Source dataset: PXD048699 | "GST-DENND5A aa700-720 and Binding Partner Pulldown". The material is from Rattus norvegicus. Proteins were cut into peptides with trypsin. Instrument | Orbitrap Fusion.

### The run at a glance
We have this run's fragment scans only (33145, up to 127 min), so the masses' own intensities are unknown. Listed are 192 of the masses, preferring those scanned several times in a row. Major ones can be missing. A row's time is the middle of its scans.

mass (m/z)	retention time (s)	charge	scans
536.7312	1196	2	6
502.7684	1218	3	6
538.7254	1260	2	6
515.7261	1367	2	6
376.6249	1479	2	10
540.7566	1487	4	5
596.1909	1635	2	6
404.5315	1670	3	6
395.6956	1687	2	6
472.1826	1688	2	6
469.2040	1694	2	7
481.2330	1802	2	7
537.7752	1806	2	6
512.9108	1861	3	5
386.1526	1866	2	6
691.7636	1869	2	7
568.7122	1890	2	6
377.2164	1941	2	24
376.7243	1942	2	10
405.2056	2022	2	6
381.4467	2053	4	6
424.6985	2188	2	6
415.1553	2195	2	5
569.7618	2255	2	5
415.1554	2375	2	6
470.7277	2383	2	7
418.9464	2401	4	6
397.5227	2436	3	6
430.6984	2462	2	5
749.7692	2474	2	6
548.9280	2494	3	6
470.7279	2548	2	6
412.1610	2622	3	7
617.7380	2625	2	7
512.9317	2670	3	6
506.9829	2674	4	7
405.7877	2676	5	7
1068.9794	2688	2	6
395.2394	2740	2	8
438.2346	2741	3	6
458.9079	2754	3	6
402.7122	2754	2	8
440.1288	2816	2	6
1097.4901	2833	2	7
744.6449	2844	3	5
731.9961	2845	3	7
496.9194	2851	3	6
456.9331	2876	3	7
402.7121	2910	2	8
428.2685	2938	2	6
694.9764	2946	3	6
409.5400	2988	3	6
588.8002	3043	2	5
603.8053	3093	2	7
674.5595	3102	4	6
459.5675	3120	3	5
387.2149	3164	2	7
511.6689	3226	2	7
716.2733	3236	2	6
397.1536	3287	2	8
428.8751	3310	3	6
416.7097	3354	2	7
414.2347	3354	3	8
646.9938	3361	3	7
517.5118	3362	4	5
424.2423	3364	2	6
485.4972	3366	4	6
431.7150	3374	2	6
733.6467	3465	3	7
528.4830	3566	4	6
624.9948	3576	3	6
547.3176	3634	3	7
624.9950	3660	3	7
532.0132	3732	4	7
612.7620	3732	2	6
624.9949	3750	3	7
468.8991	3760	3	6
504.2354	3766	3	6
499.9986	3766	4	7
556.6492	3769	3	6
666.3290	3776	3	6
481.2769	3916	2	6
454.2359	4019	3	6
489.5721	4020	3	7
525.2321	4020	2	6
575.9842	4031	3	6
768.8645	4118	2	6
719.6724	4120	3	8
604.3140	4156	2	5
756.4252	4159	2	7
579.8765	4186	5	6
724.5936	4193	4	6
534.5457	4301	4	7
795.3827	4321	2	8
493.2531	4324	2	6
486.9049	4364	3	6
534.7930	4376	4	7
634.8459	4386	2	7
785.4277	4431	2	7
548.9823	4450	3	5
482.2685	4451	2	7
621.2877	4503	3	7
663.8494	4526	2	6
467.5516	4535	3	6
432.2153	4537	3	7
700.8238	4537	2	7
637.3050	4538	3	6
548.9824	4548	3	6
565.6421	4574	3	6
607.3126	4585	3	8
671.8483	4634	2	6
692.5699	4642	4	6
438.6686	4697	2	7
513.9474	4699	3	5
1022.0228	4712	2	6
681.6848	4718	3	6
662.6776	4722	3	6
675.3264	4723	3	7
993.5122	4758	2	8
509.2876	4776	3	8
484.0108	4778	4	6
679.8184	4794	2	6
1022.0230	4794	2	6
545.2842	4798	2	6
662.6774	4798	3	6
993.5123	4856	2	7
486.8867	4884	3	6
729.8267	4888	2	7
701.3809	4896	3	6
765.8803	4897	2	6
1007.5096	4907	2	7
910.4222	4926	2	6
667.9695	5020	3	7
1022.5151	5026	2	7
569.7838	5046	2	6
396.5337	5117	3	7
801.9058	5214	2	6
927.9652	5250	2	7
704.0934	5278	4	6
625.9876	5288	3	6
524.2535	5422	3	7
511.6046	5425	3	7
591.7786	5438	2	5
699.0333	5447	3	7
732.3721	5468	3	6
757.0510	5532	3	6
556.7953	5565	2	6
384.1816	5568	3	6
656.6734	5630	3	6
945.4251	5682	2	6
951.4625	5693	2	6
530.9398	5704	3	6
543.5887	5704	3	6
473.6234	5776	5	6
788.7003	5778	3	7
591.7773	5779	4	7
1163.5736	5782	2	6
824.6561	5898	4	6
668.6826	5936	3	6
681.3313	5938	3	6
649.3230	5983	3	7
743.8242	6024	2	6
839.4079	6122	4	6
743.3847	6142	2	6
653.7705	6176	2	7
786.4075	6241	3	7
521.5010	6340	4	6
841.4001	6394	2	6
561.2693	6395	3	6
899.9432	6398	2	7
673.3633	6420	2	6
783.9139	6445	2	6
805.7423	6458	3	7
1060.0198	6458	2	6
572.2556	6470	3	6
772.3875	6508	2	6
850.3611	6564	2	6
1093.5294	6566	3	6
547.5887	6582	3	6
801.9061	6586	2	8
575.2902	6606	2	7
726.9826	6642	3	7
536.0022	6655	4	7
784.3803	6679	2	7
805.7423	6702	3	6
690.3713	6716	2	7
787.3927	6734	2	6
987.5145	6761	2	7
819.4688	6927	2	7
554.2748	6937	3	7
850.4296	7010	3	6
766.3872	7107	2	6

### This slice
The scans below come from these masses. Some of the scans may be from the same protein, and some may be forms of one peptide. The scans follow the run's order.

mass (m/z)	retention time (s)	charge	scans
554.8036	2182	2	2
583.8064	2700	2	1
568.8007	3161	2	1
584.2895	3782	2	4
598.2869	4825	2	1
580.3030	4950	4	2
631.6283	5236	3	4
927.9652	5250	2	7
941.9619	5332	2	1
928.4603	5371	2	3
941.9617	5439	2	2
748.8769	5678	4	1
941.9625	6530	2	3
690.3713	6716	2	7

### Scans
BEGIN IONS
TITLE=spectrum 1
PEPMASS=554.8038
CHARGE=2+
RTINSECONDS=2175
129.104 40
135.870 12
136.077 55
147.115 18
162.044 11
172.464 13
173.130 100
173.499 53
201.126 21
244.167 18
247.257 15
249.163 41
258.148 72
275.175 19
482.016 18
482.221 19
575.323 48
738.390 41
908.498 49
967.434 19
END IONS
Match: SLGLYGKDQK, probability 0.99
Ion assignments:
- y_1+, 147.115
- y_2+, 275.175
- y_5+, 575.323
- y_6+, 738.390
- y_8+, 908.498
- b_2+, 201.126
- b_3+, 258.148
- y_1-H2O+, 129.104
- a_2+, 173.130
- Imm-Y, 136.077

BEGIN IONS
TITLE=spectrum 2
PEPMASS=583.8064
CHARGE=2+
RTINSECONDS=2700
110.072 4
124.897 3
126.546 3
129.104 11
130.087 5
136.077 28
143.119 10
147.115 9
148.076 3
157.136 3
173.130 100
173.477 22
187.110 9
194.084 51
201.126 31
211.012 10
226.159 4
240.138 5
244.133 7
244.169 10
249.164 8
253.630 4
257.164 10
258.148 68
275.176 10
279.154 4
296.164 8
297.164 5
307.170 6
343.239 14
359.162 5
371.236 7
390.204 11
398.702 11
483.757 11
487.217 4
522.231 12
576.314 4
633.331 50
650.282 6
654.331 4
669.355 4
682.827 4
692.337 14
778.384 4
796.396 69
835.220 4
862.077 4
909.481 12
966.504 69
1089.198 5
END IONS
Relative to scan 1, the neutral mass is about 58.01 Da heavier. Recurring here: that scan's b_2+, b_3+, y_1+ and y_2+. Moved by the same mass: scan 1's y_5+ to 633.331, y_6+ to 796.396, y_8+ to 966.504.
Match: SLGLYGK(+58.01)DQK, probability 0.75
Ion assignments:
- y_1+, 147.115
- y_2+, 275.176
- y_3+, 390.204
- y_4+, 576.314
- y_5+, 633.331
- y_6+, 796.396
- y_6++, 398.702
- y_7+, 909.481
- y_8+, 966.504
- y_8++, 483.757
- b_2+, 201.126
- b_3+, 258.148
- b_4+, 371.236
- y_1-H2O+, 129.104
- y_1-NH3+, 130.087
- y_2-H2O+, 257.164
- y_6-H2O+, 778.384
- b_3-H2O+, 240.138
- a_2+, 173.130
- a_4+, 343.239
- int. GK(+58.01), 244.133
- int. GK(+58.01)D, 359.162
- int. YGK(+58.01)D, 522.231
- Imm-Y, 136.077

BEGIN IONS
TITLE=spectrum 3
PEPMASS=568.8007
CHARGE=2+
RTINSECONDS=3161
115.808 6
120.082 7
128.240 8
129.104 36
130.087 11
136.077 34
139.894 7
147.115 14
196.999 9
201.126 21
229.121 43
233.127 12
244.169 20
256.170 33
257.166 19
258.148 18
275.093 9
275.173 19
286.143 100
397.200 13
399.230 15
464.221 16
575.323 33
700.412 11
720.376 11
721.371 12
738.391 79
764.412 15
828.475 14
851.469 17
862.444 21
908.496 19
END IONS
Compared with scan 1, this peptide measures about 27.99 Da heavier. The peaks in common include that scan's y_1+, y_2+, y_5+, y_6+ and y_8+. Moved by the same mass: that scan's b_2+ to 229.121, b_3+ to 286.143.
Match: (+27.99)-SLGLYGKDQK, probability 0.80; S(+27.99)LGLYGKDQK, probability 0.10
The doubt is over which residue is modified.
Ion assignments, assuming the first:
- y_1+, 147.115
- y_2+, 275.173
- y_5+, 575.323
- y_6+, 738.391
- y_7+, 851.469
- y_8+, 908.496
- b_2+, 229.121
- b_3+, 286.143
- b_4+, 399.230
- b_8+, 862.444
- y_1-H2O+, 129.104
- y_1-NH3+, 130.087
- y_2-H2O+, 257.166
- y_6-H2O+, 720.376
- a_2+, 201.126
- a_3+, 258.148
- int. YGKD, 464.221
- Imm-Y, 136.077

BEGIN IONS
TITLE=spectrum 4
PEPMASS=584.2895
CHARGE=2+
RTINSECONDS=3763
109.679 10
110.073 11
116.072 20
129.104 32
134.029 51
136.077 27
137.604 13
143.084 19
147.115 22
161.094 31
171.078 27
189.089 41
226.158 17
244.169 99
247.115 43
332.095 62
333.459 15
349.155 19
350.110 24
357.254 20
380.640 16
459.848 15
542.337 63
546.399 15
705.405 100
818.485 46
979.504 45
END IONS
Match: STC(+58.01)LYGQLPK, probability 0.99
Ion assignments:
- y_1+, 147.115
- y_2+, 244.169
- y_3+, 357.254
- y_5+, 542.337
- y_6+, 705.405
- y_7+, 818.485
- y_8+, 979.504
- b_2+, 189.089
- b_3+, 350.110
- y_1-H2O+, 129.104
- y_2-H2O+, 226.158
- b_2-H2O+, 171.078
- b_3-H2O+, 332.095
- a_2+, 161.094
- int. YGQ, 349.155
- Imm-Y, 136.077

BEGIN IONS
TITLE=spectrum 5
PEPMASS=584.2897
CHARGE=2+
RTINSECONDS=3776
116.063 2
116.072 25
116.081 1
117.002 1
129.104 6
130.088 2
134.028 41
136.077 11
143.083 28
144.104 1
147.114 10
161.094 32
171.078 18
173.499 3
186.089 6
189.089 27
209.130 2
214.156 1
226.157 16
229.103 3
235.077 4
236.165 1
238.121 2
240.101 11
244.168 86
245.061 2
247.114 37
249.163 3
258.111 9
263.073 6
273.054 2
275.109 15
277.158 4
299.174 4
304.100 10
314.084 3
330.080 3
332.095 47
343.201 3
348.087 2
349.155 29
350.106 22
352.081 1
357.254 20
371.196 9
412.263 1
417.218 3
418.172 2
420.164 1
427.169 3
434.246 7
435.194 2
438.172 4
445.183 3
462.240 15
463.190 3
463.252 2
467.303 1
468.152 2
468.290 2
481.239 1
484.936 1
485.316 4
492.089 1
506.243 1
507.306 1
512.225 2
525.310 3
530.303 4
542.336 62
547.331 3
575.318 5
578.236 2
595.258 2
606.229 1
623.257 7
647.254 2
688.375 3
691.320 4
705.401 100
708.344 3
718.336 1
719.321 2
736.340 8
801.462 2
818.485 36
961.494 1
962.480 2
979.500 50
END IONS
Same precursor as scan 4 and at about the same time. Recurring here: that scan's b_3+, y_1+, y_2+, y_3+, y_5+, y_6+, y_7+ and y_8+.
Match: STC(+58.01)LYGQLPK, probability 0.99
Ion assignments:
- y_1+, 147.114
- y_2+, 244.168
- y_3+, 357.254
- y_4+, 485.316
- y_5+, 542.336
- y_6+, 705.401
- y_7+, 818.485
- y_8+, 979.500
- b_2+, 189.089
- b_3+, 350.106
- b_4+, 463.190
- y_1-H2O+, 129.104
- y_1-NH3+, 130.088
- y_2-H2O+, 226.157
- y_4-H2O+, 467.303
- y_4-NH3+, 468.290
- y_5-NH3+, 525.310
- y_6-NH3+, 688.375
- y_7-NH3+, 801.462
- y_8-NH3+, 962.480
- b_2-H2O+, 171.078
- b_3-H2O+, 332.095
- b_4-H2O+, 445.183
- a_2+, 161.094
- a_4+, 435.194
- int. GQ, 186.089
- int. TC(+58.01)-CO, 235.077
- int. TC(+58.01)-H2O, 245.061
- int. C(+58.01)L-CO, 247.114
- int. LY-CO, 249.163
- int. TC(+58.01), 263.073
- int. C(+58.01)L, 275.109
- int. LY, 277.158
- int. GQL, 299.174
- int. YGQ, 349.155
- int. C(+58.01)LY, 438.172
- int. LYGQ, 462.240
- Imm-Y, 136.077

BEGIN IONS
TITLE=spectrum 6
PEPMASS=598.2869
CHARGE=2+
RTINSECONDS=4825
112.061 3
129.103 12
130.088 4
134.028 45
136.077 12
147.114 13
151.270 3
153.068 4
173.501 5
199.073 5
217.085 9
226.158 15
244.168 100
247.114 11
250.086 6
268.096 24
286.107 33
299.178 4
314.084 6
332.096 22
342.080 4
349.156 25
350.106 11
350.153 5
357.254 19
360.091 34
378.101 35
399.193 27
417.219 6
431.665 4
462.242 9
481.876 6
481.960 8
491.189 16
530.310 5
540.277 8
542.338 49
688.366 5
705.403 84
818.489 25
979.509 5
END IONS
Compared with scan 5, the neutral mass is about 27.99 Da heavier. The peaks in common include that scan's y_1+, y_2+, y_3+, y_5+, y_6+, y_7+ and y_8+. Moved by the same mass: scan 5's b_2+ to 217.085, b_3+ to 378.101, b_4+ to 491.189.
Match: (+27.99)-STC(+58.01)LYGQLPK, probability 0.80; S(+27.99)TC(+58.01)LYGQLPK, probability 0.05
The doubt is over which residue is modified.
Ion assignments, assuming the first:
- y_1+, 147.114
- y_2+, 244.168
- y_3+, 357.254
- y_5+, 542.338
- y_6+, 705.403
- y_7+, 818.489
- y_8+, 979.509
- b_2+, 217.085
- b_3+, 378.101
- b_4+, 491.189
- y_1-H2O+, 129.103
- y_1-NH3+, 130.088
- y_2-H2O+, 226.158
- b_2-H2O+, 199.073
- b_3-H2O+, 360.091
- a_3+, 350.106
- int. GQL, 299.178
- int. YGQ, 349.156
- int. LYGQ, 462.242
- Imm-Y, 136.077

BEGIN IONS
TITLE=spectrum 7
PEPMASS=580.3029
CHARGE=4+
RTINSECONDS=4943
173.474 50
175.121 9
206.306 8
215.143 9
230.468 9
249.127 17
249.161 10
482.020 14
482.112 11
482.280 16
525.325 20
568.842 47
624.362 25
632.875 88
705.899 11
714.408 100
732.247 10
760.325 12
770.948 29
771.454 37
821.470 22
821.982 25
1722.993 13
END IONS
Match: FEDGDLTLYQSNAILRHLGR, probability 0.90
Ion assignments:
- y_1+, 175.121
- y_4+, 482.280
- y_9++, 525.325
- y_10++, 568.842
- y_11++, 632.875
- y_12++, 714.408
- y_13++, 770.948
- y_14++, 821.470
- y_11-NH3++, 624.362
- y_12-NH3++, 705.899
- b_7-H2O+, 760.325
- a_2+, 249.127
- int. LT, 215.143
- y_13++ isotope, 771.454

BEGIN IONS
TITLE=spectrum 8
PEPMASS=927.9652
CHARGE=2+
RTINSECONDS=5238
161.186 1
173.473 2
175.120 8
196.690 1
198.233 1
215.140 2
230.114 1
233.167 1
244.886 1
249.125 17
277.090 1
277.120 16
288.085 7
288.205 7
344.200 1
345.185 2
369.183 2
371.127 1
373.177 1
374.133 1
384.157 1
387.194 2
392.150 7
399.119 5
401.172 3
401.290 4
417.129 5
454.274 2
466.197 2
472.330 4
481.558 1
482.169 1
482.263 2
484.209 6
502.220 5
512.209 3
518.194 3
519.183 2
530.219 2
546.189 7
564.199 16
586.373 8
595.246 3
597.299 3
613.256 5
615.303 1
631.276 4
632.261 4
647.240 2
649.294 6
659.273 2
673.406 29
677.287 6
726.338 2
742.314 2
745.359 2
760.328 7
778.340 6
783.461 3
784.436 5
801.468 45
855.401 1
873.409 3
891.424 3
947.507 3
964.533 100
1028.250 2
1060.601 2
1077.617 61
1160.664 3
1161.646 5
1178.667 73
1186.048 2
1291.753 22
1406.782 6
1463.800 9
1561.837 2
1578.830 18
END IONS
Match: FEDGDLTLYQSNAILR, probability 0.99
Ion assignments:
- y_1+, 175.120
- y_2+, 288.205
- y_3+, 401.290
- y_4+, 472.330
- y_5+, 586.373
- y_6+, 673.406
- y_7+, 801.468
- y_8+, 964.533
- y_9+, 1077.617
- y_10+, 1178.667
- y_11+, 1291.753
- y_12+, 1406.782
- y_13+, 1463.800
- y_14+, 1578.830
- b_2+, 277.120
- b_3+, 392.150
- b_5+, 564.199
- b_6+, 677.287
- b_7+, 778.340
- b_8+, 891.424
- y_7-H2O+, 783.461
- y_7-NH3+, 784.436
- y_8-NH3+, 947.507
- y_9-NH3+, 1060.601
- y_10-H2O+, 1160.664
- y_10-NH3+, 1161.646
- b_5-H2O+, 546.189
- b_6-H2O+, 659.273
- b_7-H2O+, 760.328
- b_8-H2O+, 873.409
- a_2+, 249.125
- a_6+, 649.294
- int. LT, 215.140
- int. DGD, 288.085
- int. GDLT, 387.194
- int. DGDL, 401.172
- int. EDGD, 417.129

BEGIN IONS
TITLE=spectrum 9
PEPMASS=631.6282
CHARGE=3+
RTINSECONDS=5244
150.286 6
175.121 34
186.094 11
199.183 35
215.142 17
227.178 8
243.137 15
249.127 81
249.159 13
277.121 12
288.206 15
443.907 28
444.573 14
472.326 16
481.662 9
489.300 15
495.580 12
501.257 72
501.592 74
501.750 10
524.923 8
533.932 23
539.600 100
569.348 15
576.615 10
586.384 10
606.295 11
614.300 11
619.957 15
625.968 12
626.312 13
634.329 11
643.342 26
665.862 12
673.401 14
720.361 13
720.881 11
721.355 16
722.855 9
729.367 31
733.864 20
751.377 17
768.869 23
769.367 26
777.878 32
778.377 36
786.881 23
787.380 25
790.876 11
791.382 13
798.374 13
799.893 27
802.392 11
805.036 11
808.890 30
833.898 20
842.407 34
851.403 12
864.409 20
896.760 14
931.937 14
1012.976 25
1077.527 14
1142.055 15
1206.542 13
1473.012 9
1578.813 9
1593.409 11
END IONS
Match: FEDGDLTLYQSNAILR + a calcium ion in place of two protons (+37.947 Da) (site open), probability 0.40
Ion assignments:
- y_1+, 175.121
- y_2+, 288.206
- y_4+, 472.326
- y_6+, 673.401
- y_12++, 722.855
- y_13++, 751.377
- y_13+++, 501.257
- y_14++, 808.890
- y_14+++, 539.600
- b_2+, 277.121
- y_5-NH3+, 569.348
- y_14-H2O++, 799.893
- y_15-H2O++, 864.409
- a_2+, 249.127
- precursor-NH3+++, 625.968
- y_13+++ isotope, 501.592

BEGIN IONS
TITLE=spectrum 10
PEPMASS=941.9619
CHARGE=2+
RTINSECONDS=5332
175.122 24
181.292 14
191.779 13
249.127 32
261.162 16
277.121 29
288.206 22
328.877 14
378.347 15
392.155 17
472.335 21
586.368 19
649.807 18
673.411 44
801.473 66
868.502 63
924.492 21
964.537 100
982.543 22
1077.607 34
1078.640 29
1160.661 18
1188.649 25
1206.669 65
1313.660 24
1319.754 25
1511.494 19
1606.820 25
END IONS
Relative to scan 8, this peptide measures about 27.99 Da heavier. Shared peaks include that scan's y_1+, y_2+, y_4+, y_5+, y_6+, y_7+, y_8+ and y_9+. Moved by the same mass: scan 8's y_10+ to 1206.669, y_11+ to 1319.754, y_14+ to 1606.820.
Match: FEDGDLT(+27.99)LYQSNAILR, probability 0.90
Ion assignments:
- y_1+, 175.122
- y_2+, 288.206
- y_4+, 472.335
- y_5+, 586.368
- y_6+, 673.411
- y_7+, 801.473
- y_8+, 964.537
- y_9+, 1077.607
- y_10+, 1206.669
- y_11+, 1319.754
- y_14+, 1606.820
- b_2+, 277.121
- b_3+, 392.155
- y_10-H2O+, 1188.649
- a_2+, 249.127

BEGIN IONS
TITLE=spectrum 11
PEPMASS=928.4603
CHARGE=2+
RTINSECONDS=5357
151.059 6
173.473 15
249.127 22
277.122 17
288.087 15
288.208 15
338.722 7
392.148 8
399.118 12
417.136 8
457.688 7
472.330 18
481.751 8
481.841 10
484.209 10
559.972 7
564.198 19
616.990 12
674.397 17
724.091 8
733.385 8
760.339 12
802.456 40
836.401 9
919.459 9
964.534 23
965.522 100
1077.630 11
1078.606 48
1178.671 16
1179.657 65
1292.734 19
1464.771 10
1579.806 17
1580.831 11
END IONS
Compared with scan 8, the neutral mass is about 0.99 Da heavier. The peaks in common include that scan's b_2+, b_3+, b_5+, y_2+ and y_4+. Shifted by that mass: that scan's y_6+ to 674.397, y_7+ to 802.456, y_8+ to 965.522, y_9+ to 1078.606, y_10+ to 1179.657.
Match: FEDGDLTLYQSN(+0.98)AILR, probability 0.98
Ion assignments:
- y_2+, 288.208
- y_4+, 472.330
- y_6+, 674.397
- y_7+, 802.456
- y_8+, 965.522
- y_9+, 1078.606
- y_10+, 1179.657
- y_11+, 1292.734
- y_13+, 1464.771
- y_14+, 1579.806
- b_2+, 277.122
- b_3+, 392.148
- b_5+, 564.198
- b_7-H2O+, 760.339
- a_2+, 249.127
- precursor-H2O++, 919.459
- int. DGD, 288.087

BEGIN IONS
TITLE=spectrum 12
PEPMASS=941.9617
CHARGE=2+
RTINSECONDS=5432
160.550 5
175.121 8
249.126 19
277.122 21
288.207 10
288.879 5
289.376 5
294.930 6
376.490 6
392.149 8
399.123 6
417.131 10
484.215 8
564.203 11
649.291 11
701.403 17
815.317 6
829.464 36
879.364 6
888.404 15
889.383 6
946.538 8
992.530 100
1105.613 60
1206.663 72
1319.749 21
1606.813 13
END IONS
The same precursor as scan 10, but 2 min later. A modification may sit on another residue here, which would move the fragments between the two sites. The peaks in common include that scan's b_2+, b_3+, y_1+, y_2+, y_10+ and y_11+.
Match: FEDGDLTLYQS(+27.99)NAILR, probability 0.85
Ion assignments:
- y_1+, 175.121
- y_2+, 288.207
- y_6+, 701.403
- y_7+, 829.464
- y_8+, 992.530
- y_9+, 1105.613
- y_10+, 1206.663
- y_11+, 1319.749
- b_2+, 277.122
- b_3+, 392.149
- b_5+, 564.203
- a_2+, 249.126
- int. EDGD, 417.131

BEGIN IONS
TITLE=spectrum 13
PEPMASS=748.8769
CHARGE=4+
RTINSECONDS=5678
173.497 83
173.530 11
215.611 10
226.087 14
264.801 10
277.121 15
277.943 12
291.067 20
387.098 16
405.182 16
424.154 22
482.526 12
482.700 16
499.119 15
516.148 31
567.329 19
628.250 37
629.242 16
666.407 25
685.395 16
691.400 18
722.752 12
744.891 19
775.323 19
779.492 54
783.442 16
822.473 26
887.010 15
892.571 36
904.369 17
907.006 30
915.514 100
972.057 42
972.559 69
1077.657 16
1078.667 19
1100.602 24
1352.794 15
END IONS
Match: QNC(+58.01)ELFEQLGEYKFQNALLVRYTK, probability 0.90
Ion assignments:
- y_4+, 567.329
- y_5+, 666.407
- y_6+, 779.492
- y_7+, 892.571
- y_9+, 1077.657
- y_11+, 1352.794
- y_13++, 822.473
- y_14++, 887.010
- y_15++, 915.514
- y_16++, 972.057
- y_18++, 1100.602
- y_15-NH3++, 907.006
- b_2-NH3+, 226.087
- b_3-NH3+, 387.098
- b_4-NH3+, 516.148
- b_5-H2O+, 628.250
- b_5-NH3+, 629.242
- b_6-H2O+, 775.323
- b_7-H2O+, 904.369
- int. FE, 277.121
- int. C(+58.01)E, 291.067
- int. FEQ, 405.182
- y_16++ isotope, 972.559
- y_9+ isotope, 1078.667

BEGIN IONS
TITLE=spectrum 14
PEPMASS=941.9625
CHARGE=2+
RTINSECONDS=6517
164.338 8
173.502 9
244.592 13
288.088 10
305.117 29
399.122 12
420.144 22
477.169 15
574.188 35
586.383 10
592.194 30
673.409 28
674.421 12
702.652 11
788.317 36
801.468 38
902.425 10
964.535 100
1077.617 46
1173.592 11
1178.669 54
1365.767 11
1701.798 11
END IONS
Same precursor as scan 10, but 20 min later. A modification may sit on another residue here, which would move the fragments between the two sites. The peaks in common include scan 10's y_6+, y_7+, y_8+ and y_9+.
Match: (+27.99)-FEDGDLTLYQSNAILR, probability 0.90
Ion assignments:
- y_6+, 673.409
- y_7+, 801.468
- y_8+, 964.535
- y_9+, 1077.617
- y_10+, 1178.669
- b_2+, 305.117
- b_3+, 420.144
- b_4+, 477.169
- b_5+, 592.194
- b_5-H2O+, 574.188
- b_7-H2O+, 788.317
- int. DGD, 288.088

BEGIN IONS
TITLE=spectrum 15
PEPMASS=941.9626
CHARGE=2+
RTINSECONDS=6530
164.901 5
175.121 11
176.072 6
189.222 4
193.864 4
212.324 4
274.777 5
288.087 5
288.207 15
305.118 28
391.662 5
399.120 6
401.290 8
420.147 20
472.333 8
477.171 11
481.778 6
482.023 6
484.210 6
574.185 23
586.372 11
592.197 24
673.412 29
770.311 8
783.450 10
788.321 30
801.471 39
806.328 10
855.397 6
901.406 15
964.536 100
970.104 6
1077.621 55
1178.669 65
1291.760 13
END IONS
The same precursor as scan 14 and at about the same time. Recurring here: that scan's b_3+, b_4+, b_5+, y_6+, y_7+, y_8+, y_9+ and y_10+.
Match: (+27.99)-FEDGDLTLYQSNAILR, probability 0.85
Ion assignments:
- y_1+, 175.121
- y_2+, 288.207
- y_3+, 401.290
- y_4+, 472.333
- y_5+, 586.372
- y_6+, 673.412
- y_7+, 801.471
- y_8+, 964.536
- y_9+, 1077.621
- y_10+, 1178.669
- y_11+, 1291.760
- b_1+, 176.072
- b_2+, 305.118
- b_3+, 420.147
- b_4+, 477.171
- b_5+, 592.197
- b_7+, 806.328
- y_7-H2O+, 783.450
- b_5-H2O+, 574.185
- b_7-H2O+, 788.321
- b_8-H2O+, 901.406
- int. DGD, 288.087

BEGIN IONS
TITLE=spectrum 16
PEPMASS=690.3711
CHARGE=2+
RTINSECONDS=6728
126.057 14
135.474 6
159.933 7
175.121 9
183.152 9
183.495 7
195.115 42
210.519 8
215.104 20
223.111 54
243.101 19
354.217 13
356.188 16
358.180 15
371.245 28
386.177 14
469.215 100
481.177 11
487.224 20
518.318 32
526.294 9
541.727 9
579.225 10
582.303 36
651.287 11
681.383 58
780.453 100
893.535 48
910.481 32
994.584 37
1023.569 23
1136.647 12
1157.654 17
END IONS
Match: (+27.99)-PPYTIVYFPVR, probability 0.90
Ion assignments:
- y_1+, 175.121
- y_3+, 371.245
- y_4+, 518.318
- y_5+, 681.383
- y_6+, 780.453
- y_7+, 893.535
- y_8+, 994.584
- y_9+, 1157.654
- b_1+, 126.057
- b_2+, 223.111
- b_3+, 386.177
- b_4+, 487.224
- y_3-NH3+, 354.217
- b_4-H2O+, 469.215
- b_5-H2O+, 582.303
- a_2+, 195.115
- a_3+, 358.180

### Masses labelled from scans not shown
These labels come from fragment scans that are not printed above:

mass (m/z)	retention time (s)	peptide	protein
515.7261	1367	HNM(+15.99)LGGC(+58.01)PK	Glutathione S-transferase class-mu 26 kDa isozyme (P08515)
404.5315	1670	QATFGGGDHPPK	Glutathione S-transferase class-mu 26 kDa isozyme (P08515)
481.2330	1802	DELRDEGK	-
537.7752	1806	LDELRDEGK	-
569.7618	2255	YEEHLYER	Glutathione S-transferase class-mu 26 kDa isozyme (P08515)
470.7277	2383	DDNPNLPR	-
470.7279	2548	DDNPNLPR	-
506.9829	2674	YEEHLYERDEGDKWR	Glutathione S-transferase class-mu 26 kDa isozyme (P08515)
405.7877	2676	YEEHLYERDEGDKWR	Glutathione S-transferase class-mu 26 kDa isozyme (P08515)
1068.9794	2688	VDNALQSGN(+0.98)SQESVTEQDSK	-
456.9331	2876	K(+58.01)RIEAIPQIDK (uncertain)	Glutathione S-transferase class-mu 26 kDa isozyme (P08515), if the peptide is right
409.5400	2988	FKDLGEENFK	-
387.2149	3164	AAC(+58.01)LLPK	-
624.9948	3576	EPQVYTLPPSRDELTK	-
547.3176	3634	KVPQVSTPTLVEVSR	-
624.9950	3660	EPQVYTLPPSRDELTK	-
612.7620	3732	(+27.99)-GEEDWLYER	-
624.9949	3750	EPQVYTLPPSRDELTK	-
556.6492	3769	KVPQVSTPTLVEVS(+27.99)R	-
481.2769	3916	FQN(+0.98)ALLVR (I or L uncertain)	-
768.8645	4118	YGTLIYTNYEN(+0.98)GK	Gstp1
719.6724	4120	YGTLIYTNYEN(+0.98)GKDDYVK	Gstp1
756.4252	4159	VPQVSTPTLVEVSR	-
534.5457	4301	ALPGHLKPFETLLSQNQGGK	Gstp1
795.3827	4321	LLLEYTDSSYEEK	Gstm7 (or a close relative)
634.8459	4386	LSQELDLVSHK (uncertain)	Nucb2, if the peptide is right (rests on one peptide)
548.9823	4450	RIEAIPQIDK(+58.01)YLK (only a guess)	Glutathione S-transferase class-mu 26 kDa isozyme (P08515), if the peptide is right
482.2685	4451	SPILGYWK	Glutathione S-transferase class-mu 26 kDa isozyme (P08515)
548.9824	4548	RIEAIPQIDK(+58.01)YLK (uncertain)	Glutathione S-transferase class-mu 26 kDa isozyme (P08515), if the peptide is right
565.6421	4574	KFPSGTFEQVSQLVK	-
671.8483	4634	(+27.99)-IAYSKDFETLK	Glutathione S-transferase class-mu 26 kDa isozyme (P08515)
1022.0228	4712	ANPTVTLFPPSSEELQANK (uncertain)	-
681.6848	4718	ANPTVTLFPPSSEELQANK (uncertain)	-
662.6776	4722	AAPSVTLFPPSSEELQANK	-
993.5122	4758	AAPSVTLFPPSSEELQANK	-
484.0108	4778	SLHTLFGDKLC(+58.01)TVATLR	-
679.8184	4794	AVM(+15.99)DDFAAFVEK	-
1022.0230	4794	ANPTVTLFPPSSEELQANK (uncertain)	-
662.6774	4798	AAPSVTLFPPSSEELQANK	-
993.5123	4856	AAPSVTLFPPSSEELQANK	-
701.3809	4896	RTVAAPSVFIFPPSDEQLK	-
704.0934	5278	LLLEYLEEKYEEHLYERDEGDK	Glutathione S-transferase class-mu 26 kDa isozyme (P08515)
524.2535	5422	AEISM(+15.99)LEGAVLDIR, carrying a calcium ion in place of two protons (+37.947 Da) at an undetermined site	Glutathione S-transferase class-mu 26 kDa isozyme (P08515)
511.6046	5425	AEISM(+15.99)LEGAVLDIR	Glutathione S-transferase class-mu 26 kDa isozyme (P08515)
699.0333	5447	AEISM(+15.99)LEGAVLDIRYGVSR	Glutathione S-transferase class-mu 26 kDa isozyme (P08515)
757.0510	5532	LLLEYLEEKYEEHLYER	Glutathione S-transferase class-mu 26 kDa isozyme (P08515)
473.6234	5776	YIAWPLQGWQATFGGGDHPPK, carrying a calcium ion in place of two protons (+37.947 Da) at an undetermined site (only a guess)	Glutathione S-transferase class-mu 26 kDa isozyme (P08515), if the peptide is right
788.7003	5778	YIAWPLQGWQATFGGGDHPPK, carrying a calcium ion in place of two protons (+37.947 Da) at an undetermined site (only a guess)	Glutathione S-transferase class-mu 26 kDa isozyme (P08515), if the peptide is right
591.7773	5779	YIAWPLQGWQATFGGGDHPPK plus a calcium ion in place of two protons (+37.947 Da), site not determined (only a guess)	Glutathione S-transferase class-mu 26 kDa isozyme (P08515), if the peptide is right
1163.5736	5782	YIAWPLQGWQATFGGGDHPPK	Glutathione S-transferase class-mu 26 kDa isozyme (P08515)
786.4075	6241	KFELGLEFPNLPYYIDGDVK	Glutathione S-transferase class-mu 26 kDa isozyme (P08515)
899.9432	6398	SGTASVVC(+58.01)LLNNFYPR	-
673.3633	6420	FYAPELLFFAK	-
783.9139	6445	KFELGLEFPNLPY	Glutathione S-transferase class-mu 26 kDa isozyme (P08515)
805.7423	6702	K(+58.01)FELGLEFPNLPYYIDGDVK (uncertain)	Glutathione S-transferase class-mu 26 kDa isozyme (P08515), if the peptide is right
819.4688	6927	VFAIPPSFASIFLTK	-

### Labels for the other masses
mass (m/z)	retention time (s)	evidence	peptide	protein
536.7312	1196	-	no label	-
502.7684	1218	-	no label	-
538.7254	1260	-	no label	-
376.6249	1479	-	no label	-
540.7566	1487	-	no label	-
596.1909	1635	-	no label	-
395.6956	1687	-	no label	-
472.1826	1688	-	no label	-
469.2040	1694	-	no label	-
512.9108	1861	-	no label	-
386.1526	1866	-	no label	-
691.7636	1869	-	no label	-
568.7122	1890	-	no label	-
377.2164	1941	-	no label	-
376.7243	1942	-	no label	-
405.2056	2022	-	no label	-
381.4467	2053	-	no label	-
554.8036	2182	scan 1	SLGLYGKDQK	Gstp1
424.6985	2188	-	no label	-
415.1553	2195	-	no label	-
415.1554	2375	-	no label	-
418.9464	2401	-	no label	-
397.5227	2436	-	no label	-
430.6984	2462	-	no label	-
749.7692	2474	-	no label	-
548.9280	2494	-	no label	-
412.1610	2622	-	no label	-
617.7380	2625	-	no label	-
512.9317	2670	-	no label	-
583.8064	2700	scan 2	SLGLYGK(+58.01)DQK (uncertain)	Gstp1, if the peptide is right
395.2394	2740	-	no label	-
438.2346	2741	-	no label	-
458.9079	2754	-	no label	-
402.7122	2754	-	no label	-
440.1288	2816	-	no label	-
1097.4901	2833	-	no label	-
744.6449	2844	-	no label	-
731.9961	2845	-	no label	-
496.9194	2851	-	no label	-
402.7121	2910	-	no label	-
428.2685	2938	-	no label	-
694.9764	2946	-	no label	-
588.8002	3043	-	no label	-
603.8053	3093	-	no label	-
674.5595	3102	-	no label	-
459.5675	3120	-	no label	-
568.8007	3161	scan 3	(+27.99)-SLGLYGKDQK (site uncertain)	Gstp1
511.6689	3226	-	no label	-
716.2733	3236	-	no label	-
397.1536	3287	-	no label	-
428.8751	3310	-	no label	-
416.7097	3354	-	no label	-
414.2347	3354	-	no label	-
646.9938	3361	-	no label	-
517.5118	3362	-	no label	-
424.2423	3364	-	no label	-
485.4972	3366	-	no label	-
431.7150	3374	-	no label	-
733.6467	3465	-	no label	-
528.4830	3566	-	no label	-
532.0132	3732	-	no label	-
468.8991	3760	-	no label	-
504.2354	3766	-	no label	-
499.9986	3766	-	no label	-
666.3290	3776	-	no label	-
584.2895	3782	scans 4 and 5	STC(+58.01)LYGQLPK	Gstp1
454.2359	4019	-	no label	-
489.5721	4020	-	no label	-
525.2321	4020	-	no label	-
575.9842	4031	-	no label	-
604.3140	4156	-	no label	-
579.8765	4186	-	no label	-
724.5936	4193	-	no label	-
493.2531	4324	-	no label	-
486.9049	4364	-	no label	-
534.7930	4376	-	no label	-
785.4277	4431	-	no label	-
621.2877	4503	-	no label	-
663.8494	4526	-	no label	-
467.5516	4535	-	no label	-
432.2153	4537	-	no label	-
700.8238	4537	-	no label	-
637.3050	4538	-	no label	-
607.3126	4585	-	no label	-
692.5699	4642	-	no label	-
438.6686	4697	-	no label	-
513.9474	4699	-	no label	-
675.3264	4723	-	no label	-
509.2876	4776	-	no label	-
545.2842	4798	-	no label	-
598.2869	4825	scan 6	(+27.99)-STC(+58.01)LYGQLPK (site uncertain)	Gstp1
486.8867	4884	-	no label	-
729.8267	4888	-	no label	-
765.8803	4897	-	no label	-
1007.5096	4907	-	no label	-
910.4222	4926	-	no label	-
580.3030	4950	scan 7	FEDGDLTLYQSNAILRHLGR	Gstp1
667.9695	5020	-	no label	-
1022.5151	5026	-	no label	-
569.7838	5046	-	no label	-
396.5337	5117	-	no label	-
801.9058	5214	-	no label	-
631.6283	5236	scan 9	FEDGDLTLYQSNAILR plus a calcium ion in place of two protons (+37.947 Da), site not determined (only a guess)	Gstp1, if the peptide is right
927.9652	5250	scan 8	FEDGDLTLYQSNAILR	Gstp1
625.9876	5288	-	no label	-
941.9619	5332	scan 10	FEDGDLT(+27.99)LYQSNAILR	Gstp1
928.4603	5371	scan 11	FEDGDLTLYQSN(+0.98)AILR	Gstp1
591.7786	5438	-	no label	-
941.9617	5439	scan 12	FEDGDLTLYQS(+27.99)NAILR	Gstp1
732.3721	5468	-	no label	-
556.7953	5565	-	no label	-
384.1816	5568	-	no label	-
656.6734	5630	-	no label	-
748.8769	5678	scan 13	QNC(+58.01)ELFEQLGEYKFQNALLVRYTK	-
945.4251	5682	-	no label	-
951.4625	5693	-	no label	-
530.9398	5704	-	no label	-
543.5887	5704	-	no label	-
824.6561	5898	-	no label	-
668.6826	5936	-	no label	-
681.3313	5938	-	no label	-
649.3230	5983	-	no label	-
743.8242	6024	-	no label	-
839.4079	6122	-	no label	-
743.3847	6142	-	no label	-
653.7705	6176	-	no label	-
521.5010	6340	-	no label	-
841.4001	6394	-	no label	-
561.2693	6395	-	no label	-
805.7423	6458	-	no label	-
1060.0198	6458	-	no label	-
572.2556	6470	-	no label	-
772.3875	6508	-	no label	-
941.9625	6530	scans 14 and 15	(+27.99)-FEDGDLTLYQSNAILR	Gstp1
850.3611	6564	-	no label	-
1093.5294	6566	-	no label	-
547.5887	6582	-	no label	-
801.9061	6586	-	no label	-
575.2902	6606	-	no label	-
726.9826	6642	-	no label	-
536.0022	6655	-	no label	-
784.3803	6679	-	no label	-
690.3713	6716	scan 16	(+27.99)-PPYTIVYFPVR	Gstp1
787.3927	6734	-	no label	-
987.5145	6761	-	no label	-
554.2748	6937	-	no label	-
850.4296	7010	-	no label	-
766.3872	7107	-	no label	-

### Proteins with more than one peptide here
- Scans 1, 3, 4, 5, 6, 7, 8, 10, 11, 12, 14, 15 and 16: 5 peptides of Glutathione S-transferase P (Gstp1, P04906). These scans cover residues 2-12 and 46-85 of its 210 residues. Scans 2 and 9 may belong here too.